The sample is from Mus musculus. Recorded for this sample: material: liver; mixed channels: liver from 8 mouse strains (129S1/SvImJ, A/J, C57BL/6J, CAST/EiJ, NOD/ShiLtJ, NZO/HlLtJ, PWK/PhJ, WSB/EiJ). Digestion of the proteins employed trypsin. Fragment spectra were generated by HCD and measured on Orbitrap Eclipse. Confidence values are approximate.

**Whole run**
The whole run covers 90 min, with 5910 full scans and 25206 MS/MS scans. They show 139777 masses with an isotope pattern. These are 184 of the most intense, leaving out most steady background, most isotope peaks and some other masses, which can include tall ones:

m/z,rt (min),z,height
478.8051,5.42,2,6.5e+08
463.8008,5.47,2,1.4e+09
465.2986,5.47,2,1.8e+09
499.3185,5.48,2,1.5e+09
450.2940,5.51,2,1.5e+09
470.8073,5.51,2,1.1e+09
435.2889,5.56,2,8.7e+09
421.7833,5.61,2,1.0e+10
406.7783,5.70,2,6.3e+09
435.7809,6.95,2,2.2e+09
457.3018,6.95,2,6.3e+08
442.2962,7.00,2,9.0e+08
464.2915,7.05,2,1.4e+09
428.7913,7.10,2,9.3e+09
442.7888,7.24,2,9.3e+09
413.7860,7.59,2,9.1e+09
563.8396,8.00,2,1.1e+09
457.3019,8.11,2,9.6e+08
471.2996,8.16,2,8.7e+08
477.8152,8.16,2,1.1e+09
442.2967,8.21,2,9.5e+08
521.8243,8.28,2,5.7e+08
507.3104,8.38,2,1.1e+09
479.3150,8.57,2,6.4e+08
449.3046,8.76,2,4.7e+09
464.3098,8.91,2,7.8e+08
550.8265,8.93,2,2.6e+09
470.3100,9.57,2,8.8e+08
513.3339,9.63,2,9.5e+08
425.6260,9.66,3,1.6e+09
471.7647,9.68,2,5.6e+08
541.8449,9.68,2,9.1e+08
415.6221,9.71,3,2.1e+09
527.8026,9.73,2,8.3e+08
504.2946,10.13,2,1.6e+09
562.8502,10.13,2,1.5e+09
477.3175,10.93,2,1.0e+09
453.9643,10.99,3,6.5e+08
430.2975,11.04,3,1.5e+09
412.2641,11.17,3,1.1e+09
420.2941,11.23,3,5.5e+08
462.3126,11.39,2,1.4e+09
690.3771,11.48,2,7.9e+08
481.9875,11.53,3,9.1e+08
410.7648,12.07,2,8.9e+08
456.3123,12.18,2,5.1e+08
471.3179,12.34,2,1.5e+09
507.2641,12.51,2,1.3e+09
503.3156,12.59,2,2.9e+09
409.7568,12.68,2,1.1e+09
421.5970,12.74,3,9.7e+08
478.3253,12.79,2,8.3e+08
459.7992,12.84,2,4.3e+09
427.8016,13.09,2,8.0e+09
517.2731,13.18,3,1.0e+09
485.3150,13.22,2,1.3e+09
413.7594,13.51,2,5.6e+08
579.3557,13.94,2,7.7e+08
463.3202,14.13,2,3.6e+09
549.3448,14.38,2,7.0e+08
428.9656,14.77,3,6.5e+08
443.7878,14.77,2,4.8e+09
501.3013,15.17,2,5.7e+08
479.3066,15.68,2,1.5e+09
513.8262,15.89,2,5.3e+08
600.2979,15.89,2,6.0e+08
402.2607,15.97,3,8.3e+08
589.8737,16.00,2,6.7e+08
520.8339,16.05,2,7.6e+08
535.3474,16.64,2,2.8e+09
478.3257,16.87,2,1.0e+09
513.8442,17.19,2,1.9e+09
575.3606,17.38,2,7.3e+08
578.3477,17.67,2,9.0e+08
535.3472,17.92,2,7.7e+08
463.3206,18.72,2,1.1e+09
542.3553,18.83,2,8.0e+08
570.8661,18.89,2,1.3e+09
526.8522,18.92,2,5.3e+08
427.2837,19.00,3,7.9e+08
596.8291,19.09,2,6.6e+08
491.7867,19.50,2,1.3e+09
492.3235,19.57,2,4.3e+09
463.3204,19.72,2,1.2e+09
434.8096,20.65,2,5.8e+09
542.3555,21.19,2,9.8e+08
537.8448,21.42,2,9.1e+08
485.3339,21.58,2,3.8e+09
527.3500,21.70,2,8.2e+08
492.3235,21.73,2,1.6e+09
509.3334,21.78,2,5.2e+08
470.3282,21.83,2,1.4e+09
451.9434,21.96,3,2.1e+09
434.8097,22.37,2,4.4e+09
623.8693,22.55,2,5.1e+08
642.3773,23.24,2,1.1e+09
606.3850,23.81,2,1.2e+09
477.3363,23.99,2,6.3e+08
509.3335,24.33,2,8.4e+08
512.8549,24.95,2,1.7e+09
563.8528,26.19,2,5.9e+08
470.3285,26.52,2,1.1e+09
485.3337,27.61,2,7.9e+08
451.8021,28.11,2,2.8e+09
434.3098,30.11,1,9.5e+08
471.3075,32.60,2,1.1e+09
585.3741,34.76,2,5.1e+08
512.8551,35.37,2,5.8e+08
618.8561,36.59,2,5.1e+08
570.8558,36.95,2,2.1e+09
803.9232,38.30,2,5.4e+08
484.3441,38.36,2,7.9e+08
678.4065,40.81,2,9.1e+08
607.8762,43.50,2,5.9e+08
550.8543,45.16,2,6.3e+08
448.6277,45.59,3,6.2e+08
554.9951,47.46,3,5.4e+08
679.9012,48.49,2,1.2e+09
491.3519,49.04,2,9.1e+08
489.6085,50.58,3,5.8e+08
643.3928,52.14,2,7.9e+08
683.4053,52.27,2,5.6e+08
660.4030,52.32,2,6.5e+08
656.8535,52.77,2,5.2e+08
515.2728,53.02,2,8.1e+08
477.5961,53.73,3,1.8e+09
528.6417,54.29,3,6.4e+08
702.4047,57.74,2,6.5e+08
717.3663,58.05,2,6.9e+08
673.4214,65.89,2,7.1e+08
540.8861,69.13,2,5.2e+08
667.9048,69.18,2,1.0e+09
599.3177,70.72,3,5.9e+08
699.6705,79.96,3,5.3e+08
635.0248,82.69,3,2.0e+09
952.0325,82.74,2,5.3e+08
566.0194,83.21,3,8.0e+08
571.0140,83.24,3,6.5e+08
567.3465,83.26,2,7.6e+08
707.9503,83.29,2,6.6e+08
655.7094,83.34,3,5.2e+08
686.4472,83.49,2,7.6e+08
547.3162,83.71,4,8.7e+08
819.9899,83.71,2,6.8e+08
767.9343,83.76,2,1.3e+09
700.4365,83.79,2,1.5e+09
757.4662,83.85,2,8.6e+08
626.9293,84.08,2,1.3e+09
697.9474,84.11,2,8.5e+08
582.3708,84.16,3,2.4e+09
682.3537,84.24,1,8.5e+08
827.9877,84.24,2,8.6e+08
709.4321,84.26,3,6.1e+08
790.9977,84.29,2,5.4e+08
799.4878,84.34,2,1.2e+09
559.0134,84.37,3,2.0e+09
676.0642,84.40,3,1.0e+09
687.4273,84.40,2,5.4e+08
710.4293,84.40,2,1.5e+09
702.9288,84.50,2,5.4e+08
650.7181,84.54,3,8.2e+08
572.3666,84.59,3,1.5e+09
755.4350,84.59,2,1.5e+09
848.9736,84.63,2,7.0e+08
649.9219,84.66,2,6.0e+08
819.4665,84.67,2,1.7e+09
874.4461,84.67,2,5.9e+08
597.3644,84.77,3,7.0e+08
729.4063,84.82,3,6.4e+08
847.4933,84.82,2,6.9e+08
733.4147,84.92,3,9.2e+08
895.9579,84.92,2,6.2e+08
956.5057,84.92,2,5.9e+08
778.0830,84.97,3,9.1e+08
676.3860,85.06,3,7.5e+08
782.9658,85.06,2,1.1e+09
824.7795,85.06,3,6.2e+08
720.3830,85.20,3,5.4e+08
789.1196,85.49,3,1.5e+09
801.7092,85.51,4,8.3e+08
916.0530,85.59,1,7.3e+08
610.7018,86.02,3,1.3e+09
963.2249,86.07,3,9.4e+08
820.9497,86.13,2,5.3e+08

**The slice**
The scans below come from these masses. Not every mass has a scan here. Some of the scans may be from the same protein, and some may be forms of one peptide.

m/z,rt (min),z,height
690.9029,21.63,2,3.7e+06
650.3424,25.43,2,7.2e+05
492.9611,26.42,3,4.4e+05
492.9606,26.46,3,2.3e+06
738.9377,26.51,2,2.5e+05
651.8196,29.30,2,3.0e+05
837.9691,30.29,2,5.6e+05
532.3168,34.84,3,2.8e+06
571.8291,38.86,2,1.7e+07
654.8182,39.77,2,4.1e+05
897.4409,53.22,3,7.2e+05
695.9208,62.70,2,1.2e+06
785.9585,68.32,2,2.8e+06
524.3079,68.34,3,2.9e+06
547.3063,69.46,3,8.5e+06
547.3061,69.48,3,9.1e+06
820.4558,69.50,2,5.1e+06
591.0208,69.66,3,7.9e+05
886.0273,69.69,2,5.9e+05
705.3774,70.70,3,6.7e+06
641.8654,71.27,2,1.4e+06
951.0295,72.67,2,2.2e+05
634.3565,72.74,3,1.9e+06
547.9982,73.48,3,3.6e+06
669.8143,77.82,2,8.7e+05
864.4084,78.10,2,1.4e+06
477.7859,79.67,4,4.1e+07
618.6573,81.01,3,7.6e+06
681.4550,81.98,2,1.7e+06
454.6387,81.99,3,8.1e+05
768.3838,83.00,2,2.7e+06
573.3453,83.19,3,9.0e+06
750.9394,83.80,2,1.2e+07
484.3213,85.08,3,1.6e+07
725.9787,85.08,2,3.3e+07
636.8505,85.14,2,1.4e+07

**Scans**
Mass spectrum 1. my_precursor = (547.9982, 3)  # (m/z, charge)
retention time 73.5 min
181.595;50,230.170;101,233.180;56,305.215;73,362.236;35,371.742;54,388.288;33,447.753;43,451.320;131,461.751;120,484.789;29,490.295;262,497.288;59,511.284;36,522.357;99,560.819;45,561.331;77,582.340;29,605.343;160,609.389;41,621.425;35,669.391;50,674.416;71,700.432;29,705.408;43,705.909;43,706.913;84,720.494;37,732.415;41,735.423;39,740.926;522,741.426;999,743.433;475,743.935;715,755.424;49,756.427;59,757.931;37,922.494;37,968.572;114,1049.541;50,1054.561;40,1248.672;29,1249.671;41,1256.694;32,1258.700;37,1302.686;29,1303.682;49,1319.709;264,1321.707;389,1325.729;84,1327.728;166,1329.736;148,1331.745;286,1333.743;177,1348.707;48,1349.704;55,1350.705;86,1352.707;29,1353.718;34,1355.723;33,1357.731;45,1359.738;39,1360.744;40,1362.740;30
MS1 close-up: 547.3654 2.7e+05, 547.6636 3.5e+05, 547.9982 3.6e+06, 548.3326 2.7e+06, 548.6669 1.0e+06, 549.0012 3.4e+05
Ions assigned: y1+ 451.320; y2+ 522.357; y3+ 621.425; y4+ 720.494; y6+ 968.572; y6++ 484.789; b1+ 362.236; b2+ 490.295; b3+ 561.331; b4+ 674.416; b6+ 922.494; cleaved tag 305.215
Assignment: [TMTpro]-GQALPEVVAK[TMTpro] with a sodium ion in place of a proton (+21.982 Da); the site is not settled - low

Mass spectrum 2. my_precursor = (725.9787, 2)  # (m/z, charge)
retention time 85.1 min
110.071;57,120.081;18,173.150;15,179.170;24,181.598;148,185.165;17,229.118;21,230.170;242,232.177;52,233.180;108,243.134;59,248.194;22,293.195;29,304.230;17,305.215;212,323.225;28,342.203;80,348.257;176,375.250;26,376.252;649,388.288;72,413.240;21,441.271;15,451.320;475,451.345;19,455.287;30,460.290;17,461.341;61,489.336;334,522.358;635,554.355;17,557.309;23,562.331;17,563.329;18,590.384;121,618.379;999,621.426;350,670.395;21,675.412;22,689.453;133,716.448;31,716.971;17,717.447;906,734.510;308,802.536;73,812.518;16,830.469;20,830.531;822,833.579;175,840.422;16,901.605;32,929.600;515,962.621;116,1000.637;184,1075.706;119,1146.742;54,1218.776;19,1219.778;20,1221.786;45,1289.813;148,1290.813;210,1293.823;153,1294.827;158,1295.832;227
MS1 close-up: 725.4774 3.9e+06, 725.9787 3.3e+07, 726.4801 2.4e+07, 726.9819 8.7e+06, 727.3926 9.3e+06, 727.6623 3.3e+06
Ions assigned: y1+ 451.320; y2+ 522.358; y3+ 621.426; y4+ 734.510; y5+ 833.579; y6+ 962.621; y7+ 1075.706; b1+ 376.252; b2+ 489.336; b3+ 618.379; b4+ 717.447; b5+ 830.531; b6+ 929.600; b7+ 1000.637; b5-H2O+ 812.518; a1+ 348.257; a2+ 461.341; a3+ 590.384; a4+ 689.453; a5+ 802.536; a6+ 901.605; precursor-H2O++ 716.971; internal-EV 229.118; internal-LE 243.134; internal-LEV 342.203; internal-EVLV 441.271; internal-LEVL 455.287; cleaved tag 305.215
Assignment: [TMTpro]-ALEVLVAK[TMTpro] - high

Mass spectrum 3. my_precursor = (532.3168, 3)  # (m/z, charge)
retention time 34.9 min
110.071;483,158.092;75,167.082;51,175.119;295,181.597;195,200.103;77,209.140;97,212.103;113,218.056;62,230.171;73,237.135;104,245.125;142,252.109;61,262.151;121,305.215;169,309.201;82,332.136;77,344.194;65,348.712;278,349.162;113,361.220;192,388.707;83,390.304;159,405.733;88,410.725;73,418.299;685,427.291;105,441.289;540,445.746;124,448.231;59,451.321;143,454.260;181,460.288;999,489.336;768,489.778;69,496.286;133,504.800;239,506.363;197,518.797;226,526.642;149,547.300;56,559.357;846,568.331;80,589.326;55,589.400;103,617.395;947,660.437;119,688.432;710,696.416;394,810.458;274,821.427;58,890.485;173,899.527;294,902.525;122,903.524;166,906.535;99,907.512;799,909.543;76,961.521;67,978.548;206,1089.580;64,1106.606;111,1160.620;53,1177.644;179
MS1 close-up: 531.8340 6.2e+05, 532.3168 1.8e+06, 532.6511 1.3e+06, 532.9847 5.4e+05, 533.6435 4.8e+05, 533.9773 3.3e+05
Ions assigned: y1+ 175.119; y2+ 262.151; y3+ 361.220; y4+ 460.288; y5+ 559.357; y6+ 696.416; y6++ 348.712; y7+ 810.458; y7++ 405.733; y8+ 907.512; y8++ 454.260; y9+ 978.548; y9++ 489.778; y10+ 1106.606; y11+ 1177.644; y11++ 589.326; b1+ 418.299; b2+ 489.336; b3+ 617.395; b4+ 688.432; b6+ 899.527; b7++ 518.797; b8++ 568.331; y1-NH3+ 158.092; y2-NH3+ 245.125; y3-NH3+ 344.194; y8-NH3+ 890.485; y8-NH3++ 445.746; y9-NH3+ 961.521; y10-NH3+ 1089.580; y11-NH3+ 1160.620; a1+ 390.304; a3+ 589.400; a4+ 660.437; precursor-NH3+++ 526.642; internal-AQ 200.103; internal-HV-CO 209.140; internal-PN 212.103; internal-HV 237.135; internal-NH 252.109; internal-PNH 349.162; internal-PNHV 448.231; internal-PNHVV 547.300; imm(H) 110.071; cleaved tag 305.215
Assignment: [TMTpro]-LAQAPNHVVVSR - high

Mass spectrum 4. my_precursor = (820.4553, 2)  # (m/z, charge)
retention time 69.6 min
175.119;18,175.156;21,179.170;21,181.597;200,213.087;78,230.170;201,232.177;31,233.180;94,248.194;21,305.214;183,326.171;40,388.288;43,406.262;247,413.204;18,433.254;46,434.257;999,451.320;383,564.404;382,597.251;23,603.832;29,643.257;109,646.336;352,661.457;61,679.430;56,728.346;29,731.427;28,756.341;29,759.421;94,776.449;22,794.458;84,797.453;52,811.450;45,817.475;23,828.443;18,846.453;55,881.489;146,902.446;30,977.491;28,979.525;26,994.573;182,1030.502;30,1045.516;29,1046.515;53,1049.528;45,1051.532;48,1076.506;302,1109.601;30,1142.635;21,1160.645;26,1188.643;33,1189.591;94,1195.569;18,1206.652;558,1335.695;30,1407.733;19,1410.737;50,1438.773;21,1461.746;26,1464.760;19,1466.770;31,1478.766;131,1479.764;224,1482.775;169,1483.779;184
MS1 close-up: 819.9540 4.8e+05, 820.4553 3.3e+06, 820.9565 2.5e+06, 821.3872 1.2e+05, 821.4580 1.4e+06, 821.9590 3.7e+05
Ions assigned: y1+ 451.320; y2+ 564.404; y3+ 679.430; y4+ 794.458; y5+ 881.489; y6+ 994.573; y7+ 1109.601; y8+ 1206.652; y8++ 603.832; b1+ 434.257; b3+ 646.336; b4+ 759.421; b5+ 846.453; b7+ 1076.506; b8+ 1189.591; y4-H2O+ 776.449; y8-H2O+ 1188.643; b5-H2O+ 828.443; a1+ 406.262; a4+ 731.427; precursor-H2O++ 811.450; internal-PD 213.087; internal-PDL 326.171; internal-PDLS 413.204; internal-PDLSS[Formyl]D 643.257; cleaved tag 305.214
Assignment: [TMTpro]-EPDLSS[Formyl]DIK[TMTpro] - fairly high

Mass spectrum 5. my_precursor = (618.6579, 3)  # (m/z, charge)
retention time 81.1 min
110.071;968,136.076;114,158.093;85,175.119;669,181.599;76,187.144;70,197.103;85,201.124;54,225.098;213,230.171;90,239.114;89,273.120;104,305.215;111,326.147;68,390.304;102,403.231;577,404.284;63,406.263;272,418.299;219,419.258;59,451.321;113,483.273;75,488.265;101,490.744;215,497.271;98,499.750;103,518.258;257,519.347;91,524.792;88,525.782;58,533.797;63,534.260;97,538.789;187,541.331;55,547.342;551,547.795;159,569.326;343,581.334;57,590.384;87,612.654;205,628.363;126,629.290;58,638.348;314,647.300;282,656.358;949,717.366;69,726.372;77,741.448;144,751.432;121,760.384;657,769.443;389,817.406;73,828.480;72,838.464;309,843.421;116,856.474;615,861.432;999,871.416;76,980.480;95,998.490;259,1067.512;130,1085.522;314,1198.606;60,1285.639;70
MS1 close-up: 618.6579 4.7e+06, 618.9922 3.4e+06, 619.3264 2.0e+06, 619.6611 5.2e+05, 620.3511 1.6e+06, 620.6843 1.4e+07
Ions assigned: y1+ 175.119; y3+ 403.231; y4+ 518.258; y5+ 647.300; y6+ 760.384; y7+ 861.432; y8+ 998.490; y8++ 499.750; y9+ 1085.522; y10+ 1198.606; y11+ 1285.639; b1+ 406.263; b2+ 569.326; b3+ 656.358; b4+ 769.443; b5+ 856.474; b6++ 497.271; b7++ 547.795; b10++ 726.372; y1-NH3+ 158.093; y2-NH3+ 273.120; y5-H2O+ 629.290; y7-H2O+ 843.421; y8-H2O+ 980.480; y8-H2O++ 490.744; y9-H2O+ 1067.512; y9-H2O++ 534.260; b3-H2O+ 638.348; b4-H2O+ 751.432; b5-H2O+ 838.464; b6-H2O++ 488.265; b7-H2O++ 538.789; b10-H2O++ 717.366; a2+ 541.331; a3+ 628.363; a4+ 741.448; a5+ 828.480; precursor-H2O+++ 612.654; internal-SH-CO 197.103; internal-SI 201.124; internal-SH 225.098; internal-HT 239.114; internal-SHT 326.147; imm(H) 110.071; imm(Y) 136.076; cleaved tag 305.215
Assignment: [TMTpro]-TYSISHTLEDLDR - high

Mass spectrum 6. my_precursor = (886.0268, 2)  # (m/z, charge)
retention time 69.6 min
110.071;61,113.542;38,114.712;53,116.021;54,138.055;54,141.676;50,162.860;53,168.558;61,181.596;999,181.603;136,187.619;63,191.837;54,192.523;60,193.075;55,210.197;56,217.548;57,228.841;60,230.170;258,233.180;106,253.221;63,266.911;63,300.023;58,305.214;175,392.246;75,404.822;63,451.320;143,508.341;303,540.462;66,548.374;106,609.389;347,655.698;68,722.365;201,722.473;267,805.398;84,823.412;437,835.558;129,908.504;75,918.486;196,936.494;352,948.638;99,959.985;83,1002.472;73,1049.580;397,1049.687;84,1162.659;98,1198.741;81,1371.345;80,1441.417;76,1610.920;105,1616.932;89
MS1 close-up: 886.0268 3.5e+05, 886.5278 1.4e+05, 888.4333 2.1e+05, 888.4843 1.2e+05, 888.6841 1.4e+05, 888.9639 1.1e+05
Ions assigned: y1+ 451.320; y2+ 508.341; y3+ 609.389; y4+ 722.473; y5+ 835.558; y6+ 948.638; y7+ 1049.687; b1+ 392.246; b4+ 722.365; b5+ 823.412; b6+ 936.494; b7+ 1049.580; b8+ 1162.659; b5-H2O+ 805.398; b6-H2O+ 918.486; a6+ 908.504; cleaved tag 305.214
Assignment: [TMTpro]-SNSETIIITGK[TMTpro] - high

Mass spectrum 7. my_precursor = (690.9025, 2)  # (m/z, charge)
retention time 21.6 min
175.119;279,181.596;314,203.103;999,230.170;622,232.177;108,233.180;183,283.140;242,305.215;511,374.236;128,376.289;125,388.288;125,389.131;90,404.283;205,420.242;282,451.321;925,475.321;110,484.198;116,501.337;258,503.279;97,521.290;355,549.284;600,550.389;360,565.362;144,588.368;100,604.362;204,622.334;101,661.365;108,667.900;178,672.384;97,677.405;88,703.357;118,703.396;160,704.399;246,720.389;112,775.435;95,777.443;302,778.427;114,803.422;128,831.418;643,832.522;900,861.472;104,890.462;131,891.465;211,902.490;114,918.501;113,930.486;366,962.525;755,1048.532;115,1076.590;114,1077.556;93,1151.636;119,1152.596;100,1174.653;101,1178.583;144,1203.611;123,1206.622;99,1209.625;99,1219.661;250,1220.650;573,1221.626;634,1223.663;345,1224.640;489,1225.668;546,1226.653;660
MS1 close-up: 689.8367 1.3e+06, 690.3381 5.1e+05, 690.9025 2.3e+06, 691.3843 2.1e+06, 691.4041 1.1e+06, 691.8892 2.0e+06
Ions assigned: y1+ 451.321; y2+ 550.389; y5+ 832.522; b1+ 420.242; b2+ 549.284; b4+ 703.357; b5+ 831.418; b6+ 930.486; a2+ 521.290; a5+ 803.422; a6+ 902.490; internal-PGQ 283.140; cleaved tag 305.215
Assignment: [TMTpro]-S[Formyl]EPGQVK[TMTpro] - fairly high

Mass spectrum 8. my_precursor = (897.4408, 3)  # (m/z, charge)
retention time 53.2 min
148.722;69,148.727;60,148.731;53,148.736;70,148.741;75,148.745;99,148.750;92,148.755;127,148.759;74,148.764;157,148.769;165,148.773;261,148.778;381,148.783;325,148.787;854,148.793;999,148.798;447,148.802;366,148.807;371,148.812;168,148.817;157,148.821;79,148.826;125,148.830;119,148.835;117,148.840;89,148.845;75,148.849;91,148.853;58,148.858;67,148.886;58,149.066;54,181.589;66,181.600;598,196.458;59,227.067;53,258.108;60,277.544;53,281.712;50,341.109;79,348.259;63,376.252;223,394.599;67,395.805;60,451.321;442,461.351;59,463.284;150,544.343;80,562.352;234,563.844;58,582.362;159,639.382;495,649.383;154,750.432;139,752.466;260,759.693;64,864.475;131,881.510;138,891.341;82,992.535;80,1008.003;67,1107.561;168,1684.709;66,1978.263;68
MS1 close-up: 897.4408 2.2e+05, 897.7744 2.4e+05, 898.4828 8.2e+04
Ions assigned: y1+ 451.321; y2+ 582.362; y3+ 639.382; y4+ 752.466; y5+ 881.510; b1+ 376.252; b2+ 463.284; b3+ 562.352; b4+ 649.383; b5+ 750.432; b6+ 864.475; b7+ 992.535; b8+ 1107.561; b3-H2O+ 544.343; a1+ 348.259
Assignment: [TMTpro]-ASVSTNQDTDENDQELGMK[TMTpro] - high

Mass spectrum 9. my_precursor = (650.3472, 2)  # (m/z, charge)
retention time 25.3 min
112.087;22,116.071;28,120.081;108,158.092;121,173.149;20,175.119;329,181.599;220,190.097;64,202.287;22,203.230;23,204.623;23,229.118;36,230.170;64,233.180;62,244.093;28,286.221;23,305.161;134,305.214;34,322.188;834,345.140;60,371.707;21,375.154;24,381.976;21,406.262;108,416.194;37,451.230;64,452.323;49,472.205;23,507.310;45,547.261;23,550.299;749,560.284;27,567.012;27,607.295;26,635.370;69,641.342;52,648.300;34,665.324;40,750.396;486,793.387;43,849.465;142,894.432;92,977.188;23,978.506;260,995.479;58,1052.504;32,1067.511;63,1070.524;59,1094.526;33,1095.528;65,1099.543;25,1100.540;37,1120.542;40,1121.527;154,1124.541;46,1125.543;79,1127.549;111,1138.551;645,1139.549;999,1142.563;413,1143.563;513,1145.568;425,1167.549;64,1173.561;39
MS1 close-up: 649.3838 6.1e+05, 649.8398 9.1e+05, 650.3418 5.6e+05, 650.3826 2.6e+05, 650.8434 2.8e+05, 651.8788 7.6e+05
Ions assigned: y1+ 175.119; y2+ 322.188; y3+ 451.230; y4+ 550.299; y5+ 665.324; y6+ 793.387; y7+ 894.432; b1+ 406.262; b2+ 507.310; b3+ 635.370; b4+ 750.396; b5+ 849.465; b6+ 978.506; y1-NH3+ 158.092; y2-NH3+ 305.161; y5-NH3+ 648.300; precursor-H2O++ 641.342; internal-VE 229.118; internal-QD 244.093; internal-TQD 345.140; internal-QDVE 472.205; imm(R-NH3) 112.087; imm(F) 120.081; cleaved tag 305.214
Assignment: [TMTpro]-TTQDVEFR - high

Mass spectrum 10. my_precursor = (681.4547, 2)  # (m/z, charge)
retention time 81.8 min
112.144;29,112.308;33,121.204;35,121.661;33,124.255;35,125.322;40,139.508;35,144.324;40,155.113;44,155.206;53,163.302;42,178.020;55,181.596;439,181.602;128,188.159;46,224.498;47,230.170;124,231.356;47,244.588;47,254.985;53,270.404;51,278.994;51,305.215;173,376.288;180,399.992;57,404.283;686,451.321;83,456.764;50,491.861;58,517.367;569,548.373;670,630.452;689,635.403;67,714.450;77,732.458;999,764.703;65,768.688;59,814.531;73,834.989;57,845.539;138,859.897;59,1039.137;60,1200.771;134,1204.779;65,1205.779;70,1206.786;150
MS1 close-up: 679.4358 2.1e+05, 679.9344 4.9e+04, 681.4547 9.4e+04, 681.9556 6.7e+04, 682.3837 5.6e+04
Ions assigned: y1+ 451.321; y2+ 548.373; y3+ 635.403; y4+ 732.458; y5+ 845.539; b1+ 404.283; b2+ 517.367; b3+ 630.452; b5+ 814.531; y4-H2O+ 714.450; a1+ 376.288; cleaved tag 305.215
Assignment: [TMTpro]-VIIPSPK[TMTpro] - high

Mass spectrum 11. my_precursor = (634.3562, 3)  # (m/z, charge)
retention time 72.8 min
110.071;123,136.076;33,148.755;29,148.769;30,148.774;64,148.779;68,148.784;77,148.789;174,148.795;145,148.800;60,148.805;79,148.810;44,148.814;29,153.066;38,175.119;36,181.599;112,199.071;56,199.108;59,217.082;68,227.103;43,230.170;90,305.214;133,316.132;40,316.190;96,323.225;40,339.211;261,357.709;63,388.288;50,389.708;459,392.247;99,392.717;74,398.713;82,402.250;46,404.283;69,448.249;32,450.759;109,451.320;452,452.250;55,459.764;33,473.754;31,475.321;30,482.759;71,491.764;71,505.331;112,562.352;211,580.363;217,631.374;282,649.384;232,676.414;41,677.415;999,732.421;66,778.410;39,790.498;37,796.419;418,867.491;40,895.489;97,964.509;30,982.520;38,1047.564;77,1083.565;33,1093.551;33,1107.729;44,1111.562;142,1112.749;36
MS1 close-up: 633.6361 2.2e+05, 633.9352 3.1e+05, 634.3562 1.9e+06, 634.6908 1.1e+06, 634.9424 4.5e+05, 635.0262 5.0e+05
Ions assigned: y1+ 451.320; y2+ 580.363; y3+ 677.415; y3++ 339.211; y4+ 790.498; b1+ 392.247; b2+ 505.331; b3+ 562.352; b4+ 649.384; b5+ 796.419; b6+ 895.489; b7+ 982.520; b8+ 1111.562; b4-H2O+ 631.374; b5-CH4SO+ 732.421; b5-H2O+ 778.410; b7-H2O+ 964.509; b8-CH4SO+ 1047.564; b8-H2O+ 1093.551; a6+ 867.491; a8+ 1083.565; internal-SE-H2O 199.071; internal-PE-CO 199.108; internal-SE 217.082; internal-PE 227.103; cleaved tag 305.214
Assignment: [TMTpro]-SLGSM[Oxidation]VSEIPEK[TMTpro] - high

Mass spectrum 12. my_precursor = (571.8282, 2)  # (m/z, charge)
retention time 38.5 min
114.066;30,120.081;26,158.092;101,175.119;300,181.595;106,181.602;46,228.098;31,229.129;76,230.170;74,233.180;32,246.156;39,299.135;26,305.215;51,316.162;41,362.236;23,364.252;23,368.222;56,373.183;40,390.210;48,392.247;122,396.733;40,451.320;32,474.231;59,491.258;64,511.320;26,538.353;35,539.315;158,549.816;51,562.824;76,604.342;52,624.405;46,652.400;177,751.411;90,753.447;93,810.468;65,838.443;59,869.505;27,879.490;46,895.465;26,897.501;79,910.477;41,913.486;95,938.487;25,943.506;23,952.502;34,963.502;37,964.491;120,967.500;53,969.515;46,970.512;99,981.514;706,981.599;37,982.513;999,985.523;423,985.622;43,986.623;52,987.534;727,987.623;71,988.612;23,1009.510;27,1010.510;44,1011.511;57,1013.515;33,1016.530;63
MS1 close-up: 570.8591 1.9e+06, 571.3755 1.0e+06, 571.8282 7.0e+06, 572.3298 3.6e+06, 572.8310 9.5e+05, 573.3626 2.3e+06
Ions assigned: y1+ 175.119; y2+ 246.156; y4+ 390.210; y5+ 491.258; y6+ 604.342; y7+ 751.411; b1+ 392.247; b2+ 539.315; b3+ 652.400; b4+ 753.447; b5+ 810.468; b6+ 897.501; y1-NH3+ 158.092; y2-NH3+ 229.129; y3-NH3+ 316.162; y4-NH3+ 373.183; y5-NH3+ 474.231; b6-H2O+ 879.490; a1+ 364.252; a2+ 511.320; a3+ 624.405; a6+ 869.505; precursor-H2O++ 562.824; imm(F) 120.081; cleaved tag 305.215
Assignment: [TMTpro]-SFLTGSAR - high

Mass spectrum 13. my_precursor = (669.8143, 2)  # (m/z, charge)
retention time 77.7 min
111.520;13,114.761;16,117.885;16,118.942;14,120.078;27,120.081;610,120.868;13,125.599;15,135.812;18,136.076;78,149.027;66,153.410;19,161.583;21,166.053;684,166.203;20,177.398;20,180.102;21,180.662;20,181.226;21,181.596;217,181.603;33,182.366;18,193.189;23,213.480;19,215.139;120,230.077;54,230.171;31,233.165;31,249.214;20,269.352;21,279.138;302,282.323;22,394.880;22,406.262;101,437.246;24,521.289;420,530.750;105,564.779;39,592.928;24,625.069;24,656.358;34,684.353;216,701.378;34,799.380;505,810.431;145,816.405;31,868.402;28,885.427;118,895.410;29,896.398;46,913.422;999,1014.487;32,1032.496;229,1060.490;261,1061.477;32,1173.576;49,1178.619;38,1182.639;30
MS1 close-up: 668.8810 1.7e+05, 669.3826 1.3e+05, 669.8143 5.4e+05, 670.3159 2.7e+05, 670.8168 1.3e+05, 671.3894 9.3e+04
Ions assigned: y1+ 166.053; y2+ 279.138; b1+ 406.262; b2+ 521.289; b3+ 684.353; b4+ 799.380; b5+ 913.422; b6+ 1060.490; b7+ 1173.576; y2-CH4SO+ 215.139; b5-H2O+ 895.410; b5-NH3+ 896.398; a3+ 656.358; a5+ 885.427; a6+ 1032.496; internal-DN 230.077; imm(F) 120.081; imm(Y) 136.076; b6+ isotope 1061.477
Assignment: [TMTpro]-TDYDNFLM[Oxidation] - high

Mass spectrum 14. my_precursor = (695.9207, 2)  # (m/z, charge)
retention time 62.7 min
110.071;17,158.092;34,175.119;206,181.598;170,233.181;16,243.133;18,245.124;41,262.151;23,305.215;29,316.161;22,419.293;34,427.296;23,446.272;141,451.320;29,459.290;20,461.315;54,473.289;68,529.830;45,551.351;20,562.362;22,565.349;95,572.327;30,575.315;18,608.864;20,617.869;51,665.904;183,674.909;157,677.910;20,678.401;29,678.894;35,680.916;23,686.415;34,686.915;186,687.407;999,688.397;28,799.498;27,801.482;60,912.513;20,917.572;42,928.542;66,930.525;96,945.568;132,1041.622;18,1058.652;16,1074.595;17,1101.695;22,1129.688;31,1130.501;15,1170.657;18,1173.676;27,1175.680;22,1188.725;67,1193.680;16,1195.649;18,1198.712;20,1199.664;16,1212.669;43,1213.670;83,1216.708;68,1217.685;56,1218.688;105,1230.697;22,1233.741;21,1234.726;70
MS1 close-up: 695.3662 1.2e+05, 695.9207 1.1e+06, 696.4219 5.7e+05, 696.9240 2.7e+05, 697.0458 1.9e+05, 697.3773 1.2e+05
Ions assigned: y1+ 175.119; y2+ 262.151; y4+ 446.272; y5+ 575.315; y6+ 688.397; y7+ 801.482; y8+ 930.525; b1+ 461.315; b5+ 945.568; b5++ 473.289; b6+ 1058.652; b6++ 529.830; b7+ 1129.688; b7++ 565.349; b8++ 608.864; y1-NH3+ 158.092; y2-NH3+ 245.124; y3-NH3+ 316.161; y8-H2O+ 912.513; b3-NH3+ 686.415; b4-NH3+ 799.498; b5-NH3+ 928.542; b6-NH3+ 1041.622; b8-H2O+ 1198.712; a2+ 562.362; a5+ 917.572; a7+ 1101.695; precursor-H2O++ 686.915; precursor-NH3++ 687.407; internal-EL 243.133; cleaved tag 305.215
Assignment: [TMTpro]-RELLELASR - high

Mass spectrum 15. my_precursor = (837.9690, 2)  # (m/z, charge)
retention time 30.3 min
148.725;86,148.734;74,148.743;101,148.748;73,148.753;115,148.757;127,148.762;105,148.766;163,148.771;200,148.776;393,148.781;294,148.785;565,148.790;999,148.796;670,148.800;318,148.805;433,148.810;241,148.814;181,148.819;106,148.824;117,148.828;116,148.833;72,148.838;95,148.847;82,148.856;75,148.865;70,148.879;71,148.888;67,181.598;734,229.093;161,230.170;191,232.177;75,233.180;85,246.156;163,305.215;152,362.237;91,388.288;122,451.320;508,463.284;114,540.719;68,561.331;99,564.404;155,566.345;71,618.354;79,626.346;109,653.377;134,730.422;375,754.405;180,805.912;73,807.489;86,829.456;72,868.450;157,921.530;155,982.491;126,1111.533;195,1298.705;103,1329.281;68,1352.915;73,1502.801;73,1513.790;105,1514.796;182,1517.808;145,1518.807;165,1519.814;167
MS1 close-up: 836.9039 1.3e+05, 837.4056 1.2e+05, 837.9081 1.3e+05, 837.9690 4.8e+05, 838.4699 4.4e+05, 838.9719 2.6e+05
Ions assigned: y1+ 451.320; y2+ 564.404; y4+ 807.489; y5+ 921.530; b1+ 362.237; b2+ 463.284; b3+ 626.346; b4+ 754.405; b5+ 868.450; b6+ 982.491; b7+ 1111.533; precursor-NH3++ 829.456; cleaved tag 305.215
Assignment: [TMTpro]-GTYQNNELK[TMTpro] - high

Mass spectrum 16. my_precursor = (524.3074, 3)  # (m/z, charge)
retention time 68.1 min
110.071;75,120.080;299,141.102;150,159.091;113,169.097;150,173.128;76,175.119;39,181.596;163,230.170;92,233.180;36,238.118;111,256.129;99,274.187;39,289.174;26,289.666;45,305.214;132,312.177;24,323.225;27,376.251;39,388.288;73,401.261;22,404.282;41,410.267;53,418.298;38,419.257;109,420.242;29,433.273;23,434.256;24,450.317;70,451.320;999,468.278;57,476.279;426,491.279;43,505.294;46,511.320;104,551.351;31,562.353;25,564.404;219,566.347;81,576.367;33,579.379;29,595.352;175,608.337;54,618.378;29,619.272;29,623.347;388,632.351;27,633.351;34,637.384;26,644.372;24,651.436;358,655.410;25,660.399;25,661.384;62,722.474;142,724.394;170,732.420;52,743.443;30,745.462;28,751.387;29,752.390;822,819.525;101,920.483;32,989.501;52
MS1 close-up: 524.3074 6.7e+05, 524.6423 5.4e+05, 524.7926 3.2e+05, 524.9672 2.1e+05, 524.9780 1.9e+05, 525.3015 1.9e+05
Ions assigned: y1+ 451.320; y2+ 564.404; y3+ 651.436; y4+ 722.474; y5+ 819.525; y5++ 410.267; b1+ 419.257; b2+ 476.279; b3+ 623.347; b4+ 752.390; b6+ 920.483; y5-H2O++ 401.261; b7-H2O+ 989.501; a3+ 595.352; a4+ 724.394; internal-PA-CO 141.102; internal-PA 169.097; internal-PAS-H2O 238.118; internal-PAS 256.129; imm(F) 120.080; cleaved tag 305.214
Assignment: [TMTpro]-NGFEPASLK[TMTpro] - high

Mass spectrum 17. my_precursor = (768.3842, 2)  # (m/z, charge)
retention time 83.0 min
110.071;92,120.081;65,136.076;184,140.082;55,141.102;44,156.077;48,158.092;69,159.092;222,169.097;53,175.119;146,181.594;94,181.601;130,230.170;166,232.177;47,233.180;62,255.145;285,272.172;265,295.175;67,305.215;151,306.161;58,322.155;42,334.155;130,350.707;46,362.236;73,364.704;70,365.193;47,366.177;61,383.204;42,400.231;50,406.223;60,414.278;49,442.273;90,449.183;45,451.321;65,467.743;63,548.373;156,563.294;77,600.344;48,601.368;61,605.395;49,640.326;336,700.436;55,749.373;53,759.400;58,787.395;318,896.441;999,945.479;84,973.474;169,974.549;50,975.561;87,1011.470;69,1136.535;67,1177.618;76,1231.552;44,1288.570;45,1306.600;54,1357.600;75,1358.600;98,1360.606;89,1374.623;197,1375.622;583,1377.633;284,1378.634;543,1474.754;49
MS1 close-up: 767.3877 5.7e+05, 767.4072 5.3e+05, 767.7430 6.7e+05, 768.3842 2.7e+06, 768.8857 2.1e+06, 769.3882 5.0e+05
Ions assigned: y1+ 175.119; y2+ 272.172; y3+ 400.231; y4+ 563.294; y5+ 749.373; y6+ 896.441; y7+ 1011.470; b1+ 362.236; b3+ 640.326; b4+ 787.395; b5+ 973.474; b6+ 1136.535; y1-NH3+ 158.092; y2-NH3+ 255.145; y3-NH3+ 383.204; a4+ 759.400; a5+ 945.479; internal-FW-CO 306.161; internal-FW 334.155; internal-DFW 449.183; imm(F) 120.081; imm(Y) 136.076; imm(W) 159.092; cleaved tag 305.215
Assignment: [TMTpro]-GYDFWYQPR - high

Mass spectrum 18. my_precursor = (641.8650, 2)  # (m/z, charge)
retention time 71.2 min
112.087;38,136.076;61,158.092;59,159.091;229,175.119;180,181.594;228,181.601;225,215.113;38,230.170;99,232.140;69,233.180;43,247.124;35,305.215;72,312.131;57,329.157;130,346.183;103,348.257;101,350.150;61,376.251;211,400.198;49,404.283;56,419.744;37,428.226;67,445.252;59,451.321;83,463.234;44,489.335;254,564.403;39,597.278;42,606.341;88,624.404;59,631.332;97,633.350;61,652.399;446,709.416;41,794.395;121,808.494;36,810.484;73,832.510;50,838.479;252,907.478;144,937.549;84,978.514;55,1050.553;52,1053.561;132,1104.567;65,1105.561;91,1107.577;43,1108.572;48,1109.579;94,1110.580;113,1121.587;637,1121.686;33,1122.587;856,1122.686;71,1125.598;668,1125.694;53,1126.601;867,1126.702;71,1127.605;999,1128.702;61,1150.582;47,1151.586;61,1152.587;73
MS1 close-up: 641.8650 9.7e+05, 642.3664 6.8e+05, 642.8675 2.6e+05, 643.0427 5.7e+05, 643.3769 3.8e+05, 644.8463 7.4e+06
Ions assigned: y1+ 175.119; y2+ 232.140; y3+ 346.183; y4+ 445.252; y5+ 631.332; y6+ 794.395; y7+ 907.478; b1+ 376.251; b2+ 489.335; b3+ 652.399; b4+ 838.479; b5+ 937.549; y1-NH3+ 158.092; y2-NH3+ 215.113; y3-NH3+ 329.157; y4-NH3+ 428.226; a1+ 348.257; a3+ 624.404; a4+ 810.484; precursor-NH3++ 633.350; internal-WVN 400.198; internal-LYW 463.234; imm(R-NH3) 112.087; imm(Y) 136.076; imm(W) 159.091; cleaved tag 305.215
Assignment: [TMTpro]-ALYWVNGR - high

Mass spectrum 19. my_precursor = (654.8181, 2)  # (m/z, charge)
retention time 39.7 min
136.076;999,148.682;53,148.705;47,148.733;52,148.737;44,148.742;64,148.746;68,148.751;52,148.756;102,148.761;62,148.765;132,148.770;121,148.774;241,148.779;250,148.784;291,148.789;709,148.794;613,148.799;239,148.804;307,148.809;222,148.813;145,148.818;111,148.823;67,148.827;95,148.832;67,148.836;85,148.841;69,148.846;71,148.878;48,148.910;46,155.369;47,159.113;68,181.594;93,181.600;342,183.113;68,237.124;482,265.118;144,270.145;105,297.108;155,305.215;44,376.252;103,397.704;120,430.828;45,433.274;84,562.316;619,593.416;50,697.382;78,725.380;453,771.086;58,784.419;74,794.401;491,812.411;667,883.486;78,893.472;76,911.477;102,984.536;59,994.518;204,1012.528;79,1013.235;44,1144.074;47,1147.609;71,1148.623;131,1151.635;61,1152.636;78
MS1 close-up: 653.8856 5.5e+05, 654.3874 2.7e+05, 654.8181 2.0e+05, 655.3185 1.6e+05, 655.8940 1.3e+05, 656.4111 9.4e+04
Ions assigned: y2+ 297.108; b1+ 376.252; b2+ 433.274; b3+ 562.316; b4+ 725.380; b5+ 812.411; b6+ 911.477; b7+ 1012.528; b5-H2O+ 794.401; b6-H2O+ 893.472; b7-H2O+ 994.518; a4+ 697.382; a5+ 784.419; a6+ 883.486; a7+ 984.536; imm(Y) 136.076; cleaved tag 305.215
Assignment: [TMTpro]-AGEYSVTYD - high

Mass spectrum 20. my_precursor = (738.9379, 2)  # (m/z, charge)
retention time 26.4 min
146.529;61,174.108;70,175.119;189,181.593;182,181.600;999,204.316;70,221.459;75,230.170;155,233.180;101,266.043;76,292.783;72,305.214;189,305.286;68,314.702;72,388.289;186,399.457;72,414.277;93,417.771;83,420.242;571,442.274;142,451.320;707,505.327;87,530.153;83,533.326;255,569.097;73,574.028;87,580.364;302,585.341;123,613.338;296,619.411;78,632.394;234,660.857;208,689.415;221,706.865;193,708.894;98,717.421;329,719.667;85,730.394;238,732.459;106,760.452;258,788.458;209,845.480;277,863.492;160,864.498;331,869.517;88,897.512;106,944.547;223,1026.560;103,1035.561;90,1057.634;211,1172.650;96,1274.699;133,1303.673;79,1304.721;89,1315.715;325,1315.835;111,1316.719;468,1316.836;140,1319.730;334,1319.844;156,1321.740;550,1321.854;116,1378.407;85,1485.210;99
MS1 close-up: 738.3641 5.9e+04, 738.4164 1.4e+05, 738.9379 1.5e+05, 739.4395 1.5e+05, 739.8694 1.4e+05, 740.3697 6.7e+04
Ions assigned: y1+ 451.320; y2+ 580.364; y3+ 717.421; y4+ 788.458; y5+ 845.480; y6+ 944.547; y7+ 1057.634; b1+ 420.242; b2+ 533.326; b3+ 632.394; b4+ 689.415; b5+ 760.452; b6+ 897.512; b7+ 1026.560; a2+ 505.327; a5+ 732.459; a6+ 869.517; cleaved tag 305.214
Assignment: [TMTpro]-DIVGAHEK[TMTpro] - high

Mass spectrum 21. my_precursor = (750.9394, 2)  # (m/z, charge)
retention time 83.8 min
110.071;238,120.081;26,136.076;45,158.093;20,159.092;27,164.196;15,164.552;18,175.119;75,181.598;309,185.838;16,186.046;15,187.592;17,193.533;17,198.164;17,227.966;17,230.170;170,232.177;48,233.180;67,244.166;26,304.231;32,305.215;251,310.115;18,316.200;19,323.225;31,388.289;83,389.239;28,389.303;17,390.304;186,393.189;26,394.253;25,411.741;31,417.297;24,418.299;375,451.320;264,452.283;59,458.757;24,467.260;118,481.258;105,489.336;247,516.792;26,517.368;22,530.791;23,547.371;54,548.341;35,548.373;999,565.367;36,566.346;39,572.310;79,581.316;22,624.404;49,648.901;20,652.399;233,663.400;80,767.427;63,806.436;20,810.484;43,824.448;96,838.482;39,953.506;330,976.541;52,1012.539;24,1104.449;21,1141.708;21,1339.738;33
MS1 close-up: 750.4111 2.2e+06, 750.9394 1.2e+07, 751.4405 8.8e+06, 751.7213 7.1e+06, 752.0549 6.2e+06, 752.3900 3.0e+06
Ions assigned: y1+ 451.320; y2+ 548.373; y3+ 663.400; y5+ 1012.539; b1+ 418.299; b2+ 489.336; b3+ 652.399; b4+ 838.482; b5+ 953.506; a1+ 390.304; a3+ 624.404; a4+ 810.484; imm(Y) 136.076; imm(W) 159.092; cleaved tag 305.215
Assignment: [TMTpro]-IAYWDPK[TMTpro] - high

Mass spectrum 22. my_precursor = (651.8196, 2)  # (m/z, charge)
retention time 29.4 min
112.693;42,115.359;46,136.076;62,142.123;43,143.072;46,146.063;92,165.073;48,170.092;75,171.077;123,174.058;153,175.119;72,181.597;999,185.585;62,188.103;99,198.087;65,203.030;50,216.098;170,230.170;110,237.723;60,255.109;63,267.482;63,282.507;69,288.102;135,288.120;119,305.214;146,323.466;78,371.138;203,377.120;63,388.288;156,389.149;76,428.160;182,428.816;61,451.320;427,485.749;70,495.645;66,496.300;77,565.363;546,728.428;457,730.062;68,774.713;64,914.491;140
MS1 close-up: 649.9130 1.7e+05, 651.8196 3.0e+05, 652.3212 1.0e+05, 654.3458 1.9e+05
Ions assigned: y1+ 451.320; y2+ 565.363; y3+ 728.428; y5+ 914.491; b1+ 174.058; b2+ 288.102; b3+ 389.149; b3-H2O+ 371.138; b4-H2O+ 428.160; a1+ 146.063; internal-NT-CO 188.103; internal-NT-H2O 198.087; internal-NT 216.098; internal-TGE 288.120; imm(Y) 136.076; cleaved tag 305.214
Assignment: [Acetyl]-MNTGEYNK[TMTpro] - high

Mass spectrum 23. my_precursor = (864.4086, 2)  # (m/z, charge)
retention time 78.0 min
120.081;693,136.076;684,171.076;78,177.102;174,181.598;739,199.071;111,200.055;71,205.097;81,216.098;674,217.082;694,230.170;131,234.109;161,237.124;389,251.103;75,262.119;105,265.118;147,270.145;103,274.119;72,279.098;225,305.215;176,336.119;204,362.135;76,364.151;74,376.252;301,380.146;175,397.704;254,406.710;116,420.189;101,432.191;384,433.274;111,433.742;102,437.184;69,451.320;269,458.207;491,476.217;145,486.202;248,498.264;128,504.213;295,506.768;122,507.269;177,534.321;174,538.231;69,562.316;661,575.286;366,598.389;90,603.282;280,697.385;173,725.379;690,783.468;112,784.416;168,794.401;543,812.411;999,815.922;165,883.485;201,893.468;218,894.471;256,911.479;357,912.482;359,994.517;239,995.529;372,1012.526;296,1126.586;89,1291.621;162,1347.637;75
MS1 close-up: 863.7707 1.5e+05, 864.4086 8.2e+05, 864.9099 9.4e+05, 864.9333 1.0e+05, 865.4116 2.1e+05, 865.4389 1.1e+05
Against scan 19, the neutral mass is about 419.18 Da heavier. The peaks in common include scan 19's b1+, b2+, b3+, b4+, b5+, b6+ and b7+.
Ions assigned: y2+ 234.109; b1+ 376.252; b2+ 433.274; b3+ 562.316; b4+ 725.379; b5+ 812.411; b6+ 911.479; b7+ 1012.526; b10+ 1347.637; y2-H2O+ 216.098; y2-NH3+ 217.082; y3-NH3+ 364.151; y4-H2O+ 420.189; b5-H2O+ 794.401; b6-H2O+ 893.468; b7-H2O+ 994.517; a3+ 534.321; a4+ 697.385; a5+ 784.416; a6+ 883.485; internal-GF-CO 177.102; internal-GF 205.097; internal-TY-CO 237.124; internal-YS 251.103; internal-FN 262.119; internal-TY 265.118; internal-YD 279.098; internal-YDG 336.119; internal-EYS-H2O 362.135; internal-EYS 380.146; imm(F) 120.081; imm(Y) 136.076; cleaved tag 305.215; b6+ isotope 912.482
Assignment: [TMTpro]-AGEYSVTYDGFNT - high

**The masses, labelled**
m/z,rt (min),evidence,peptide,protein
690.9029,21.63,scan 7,[TMTpro]-S[Formyl]EPGQVK[TMTpro],Akr1a1
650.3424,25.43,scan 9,[TMTpro]-TTQDVEFR,Cyp2c70
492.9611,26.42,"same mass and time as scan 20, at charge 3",[TMTpro]-DIVGAHEK[TMTpro],Kynu
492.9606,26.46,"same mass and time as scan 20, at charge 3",[TMTpro]-DIVGAHEK[TMTpro],Kynu
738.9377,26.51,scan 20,[TMTpro]-DIVGAHEK[TMTpro],Kynu
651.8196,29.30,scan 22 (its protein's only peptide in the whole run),[Acetyl]-MNTGEYNK[TMTpro],Clec4g (rests on one peptide)
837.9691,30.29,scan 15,[TMTpro]-GTYQNNELK[TMTpro],Apob
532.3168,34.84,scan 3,[TMTpro]-LAQAPNHVVVSR,Tf
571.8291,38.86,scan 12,[TMTpro]-SFLTGSAR,Ugt1a9
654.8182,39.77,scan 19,[TMTpro]-AGEYSVTYD,Mup11 (or a close relative)
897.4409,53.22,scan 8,[TMTpro]-ASVSTNQDTDENDQELGMK[TMTpro],Tnks1bp1
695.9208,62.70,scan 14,[TMTpro]-RELLELASR,Hdlbp
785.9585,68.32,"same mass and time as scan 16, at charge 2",[TMTpro]-NGFEPASLK[TMTpro],Myh9
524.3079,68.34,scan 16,[TMTpro]-NGFEPASLK[TMTpro],Myh9
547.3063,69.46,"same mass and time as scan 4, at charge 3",[TMTpro]-EPDLSS[Formyl]DIK[TMTpro],Mup11 (or a close relative)
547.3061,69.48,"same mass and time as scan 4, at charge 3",[TMTpro]-EPDLSS[Formyl]DIK[TMTpro],Mup11 (or a close relative)
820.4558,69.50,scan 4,[TMTpro]-EPDLSS[Formyl]DIK[TMTpro],Mup11 (or a close relative)
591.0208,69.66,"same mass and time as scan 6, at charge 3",[TMTpro]-SNSETIIITGK[TMTpro],Hdlbp
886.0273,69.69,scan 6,[TMTpro]-SNSETIIITGK[TMTpro],Hdlbp
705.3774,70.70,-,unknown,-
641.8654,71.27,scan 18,[TMTpro]-ALYWVNGR,Apob
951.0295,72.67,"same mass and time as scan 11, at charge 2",[TMTpro]-SLGSM[Oxidation]VSEIPEK[TMTpro],Ugt1a9 (or a close relative)
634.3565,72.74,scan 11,[TMTpro]-SLGSM[Oxidation]VSEIPEK[TMTpro],Ugt1a9 (or a close relative)
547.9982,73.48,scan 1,[TMTpro]-GQALPEVVAK[TMTpro] with a sodium ion in place of a proton (+21.982 Da) (unlocalised) (only a guess),"Aldh1l1, if the peptide is right"
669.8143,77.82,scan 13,[TMTpro]-TDYDNFLM[Oxidation],Mup11 (or a close relative)
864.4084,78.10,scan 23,[TMTpro]-AGEYSVTYDGFNT,Mup11 (or a close relative)
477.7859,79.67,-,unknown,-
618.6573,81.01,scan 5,[TMTpro]-TYSISHTLEDLDR,Ugt1a9
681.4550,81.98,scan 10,[TMTpro]-VIIPSPK[TMTpro],Apob
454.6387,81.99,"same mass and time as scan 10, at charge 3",[TMTpro]-VIIPSPK[TMTpro],Apob
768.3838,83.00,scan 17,[TMTpro]-GYDFWYQPR,Selenbp2 (or a close relative)
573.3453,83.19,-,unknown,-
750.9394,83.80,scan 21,[TMTpro]-IAYWDPK[TMTpro],Ttpa
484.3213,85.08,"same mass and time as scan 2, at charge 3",[TMTpro]-ALEVLVAK[TMTpro],Akr1a1
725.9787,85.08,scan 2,[TMTpro]-ALEVLVAK[TMTpro],Akr1a1
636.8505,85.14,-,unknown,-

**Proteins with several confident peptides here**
- Scans 2 and 7: 2 peptides of Aldo-keto reductase family 1 member A1 (Akr1a1, Q9JII6). These scans cover residues 24-30 and 146-153 of its 325 residues.
- Scans 4, 13, 19 and 23: 4 peptides of Major urinary protein 11 (Mup11, P04938). These scans cover residues 96-108, 114-121 and 142-150 of its 181 residues. Each could also come from a close relative.
- Scans 5, 11 and 12: 3 peptides of UDP-glucuronosyltransferase 1A9 (Ugt1a9, Q62452). These scans cover residues 74-86, 105-112 and 301-312 of its 528 residues. 1 of the peptides could also come from a close relative.
- Scans 6 and 14: 2 peptides of Vigilin (Hdlbp, Q8VDJ3). These scans cover residues 495-503 and 622-632 of its 1268 residues.
- Scans 10, 15 and 18: 3 peptides of Apolipoprotein B-100 (Apob, E9Q414). These scans cover residues 718-725, 924-930 and 1829-1837 of its 4505 residues.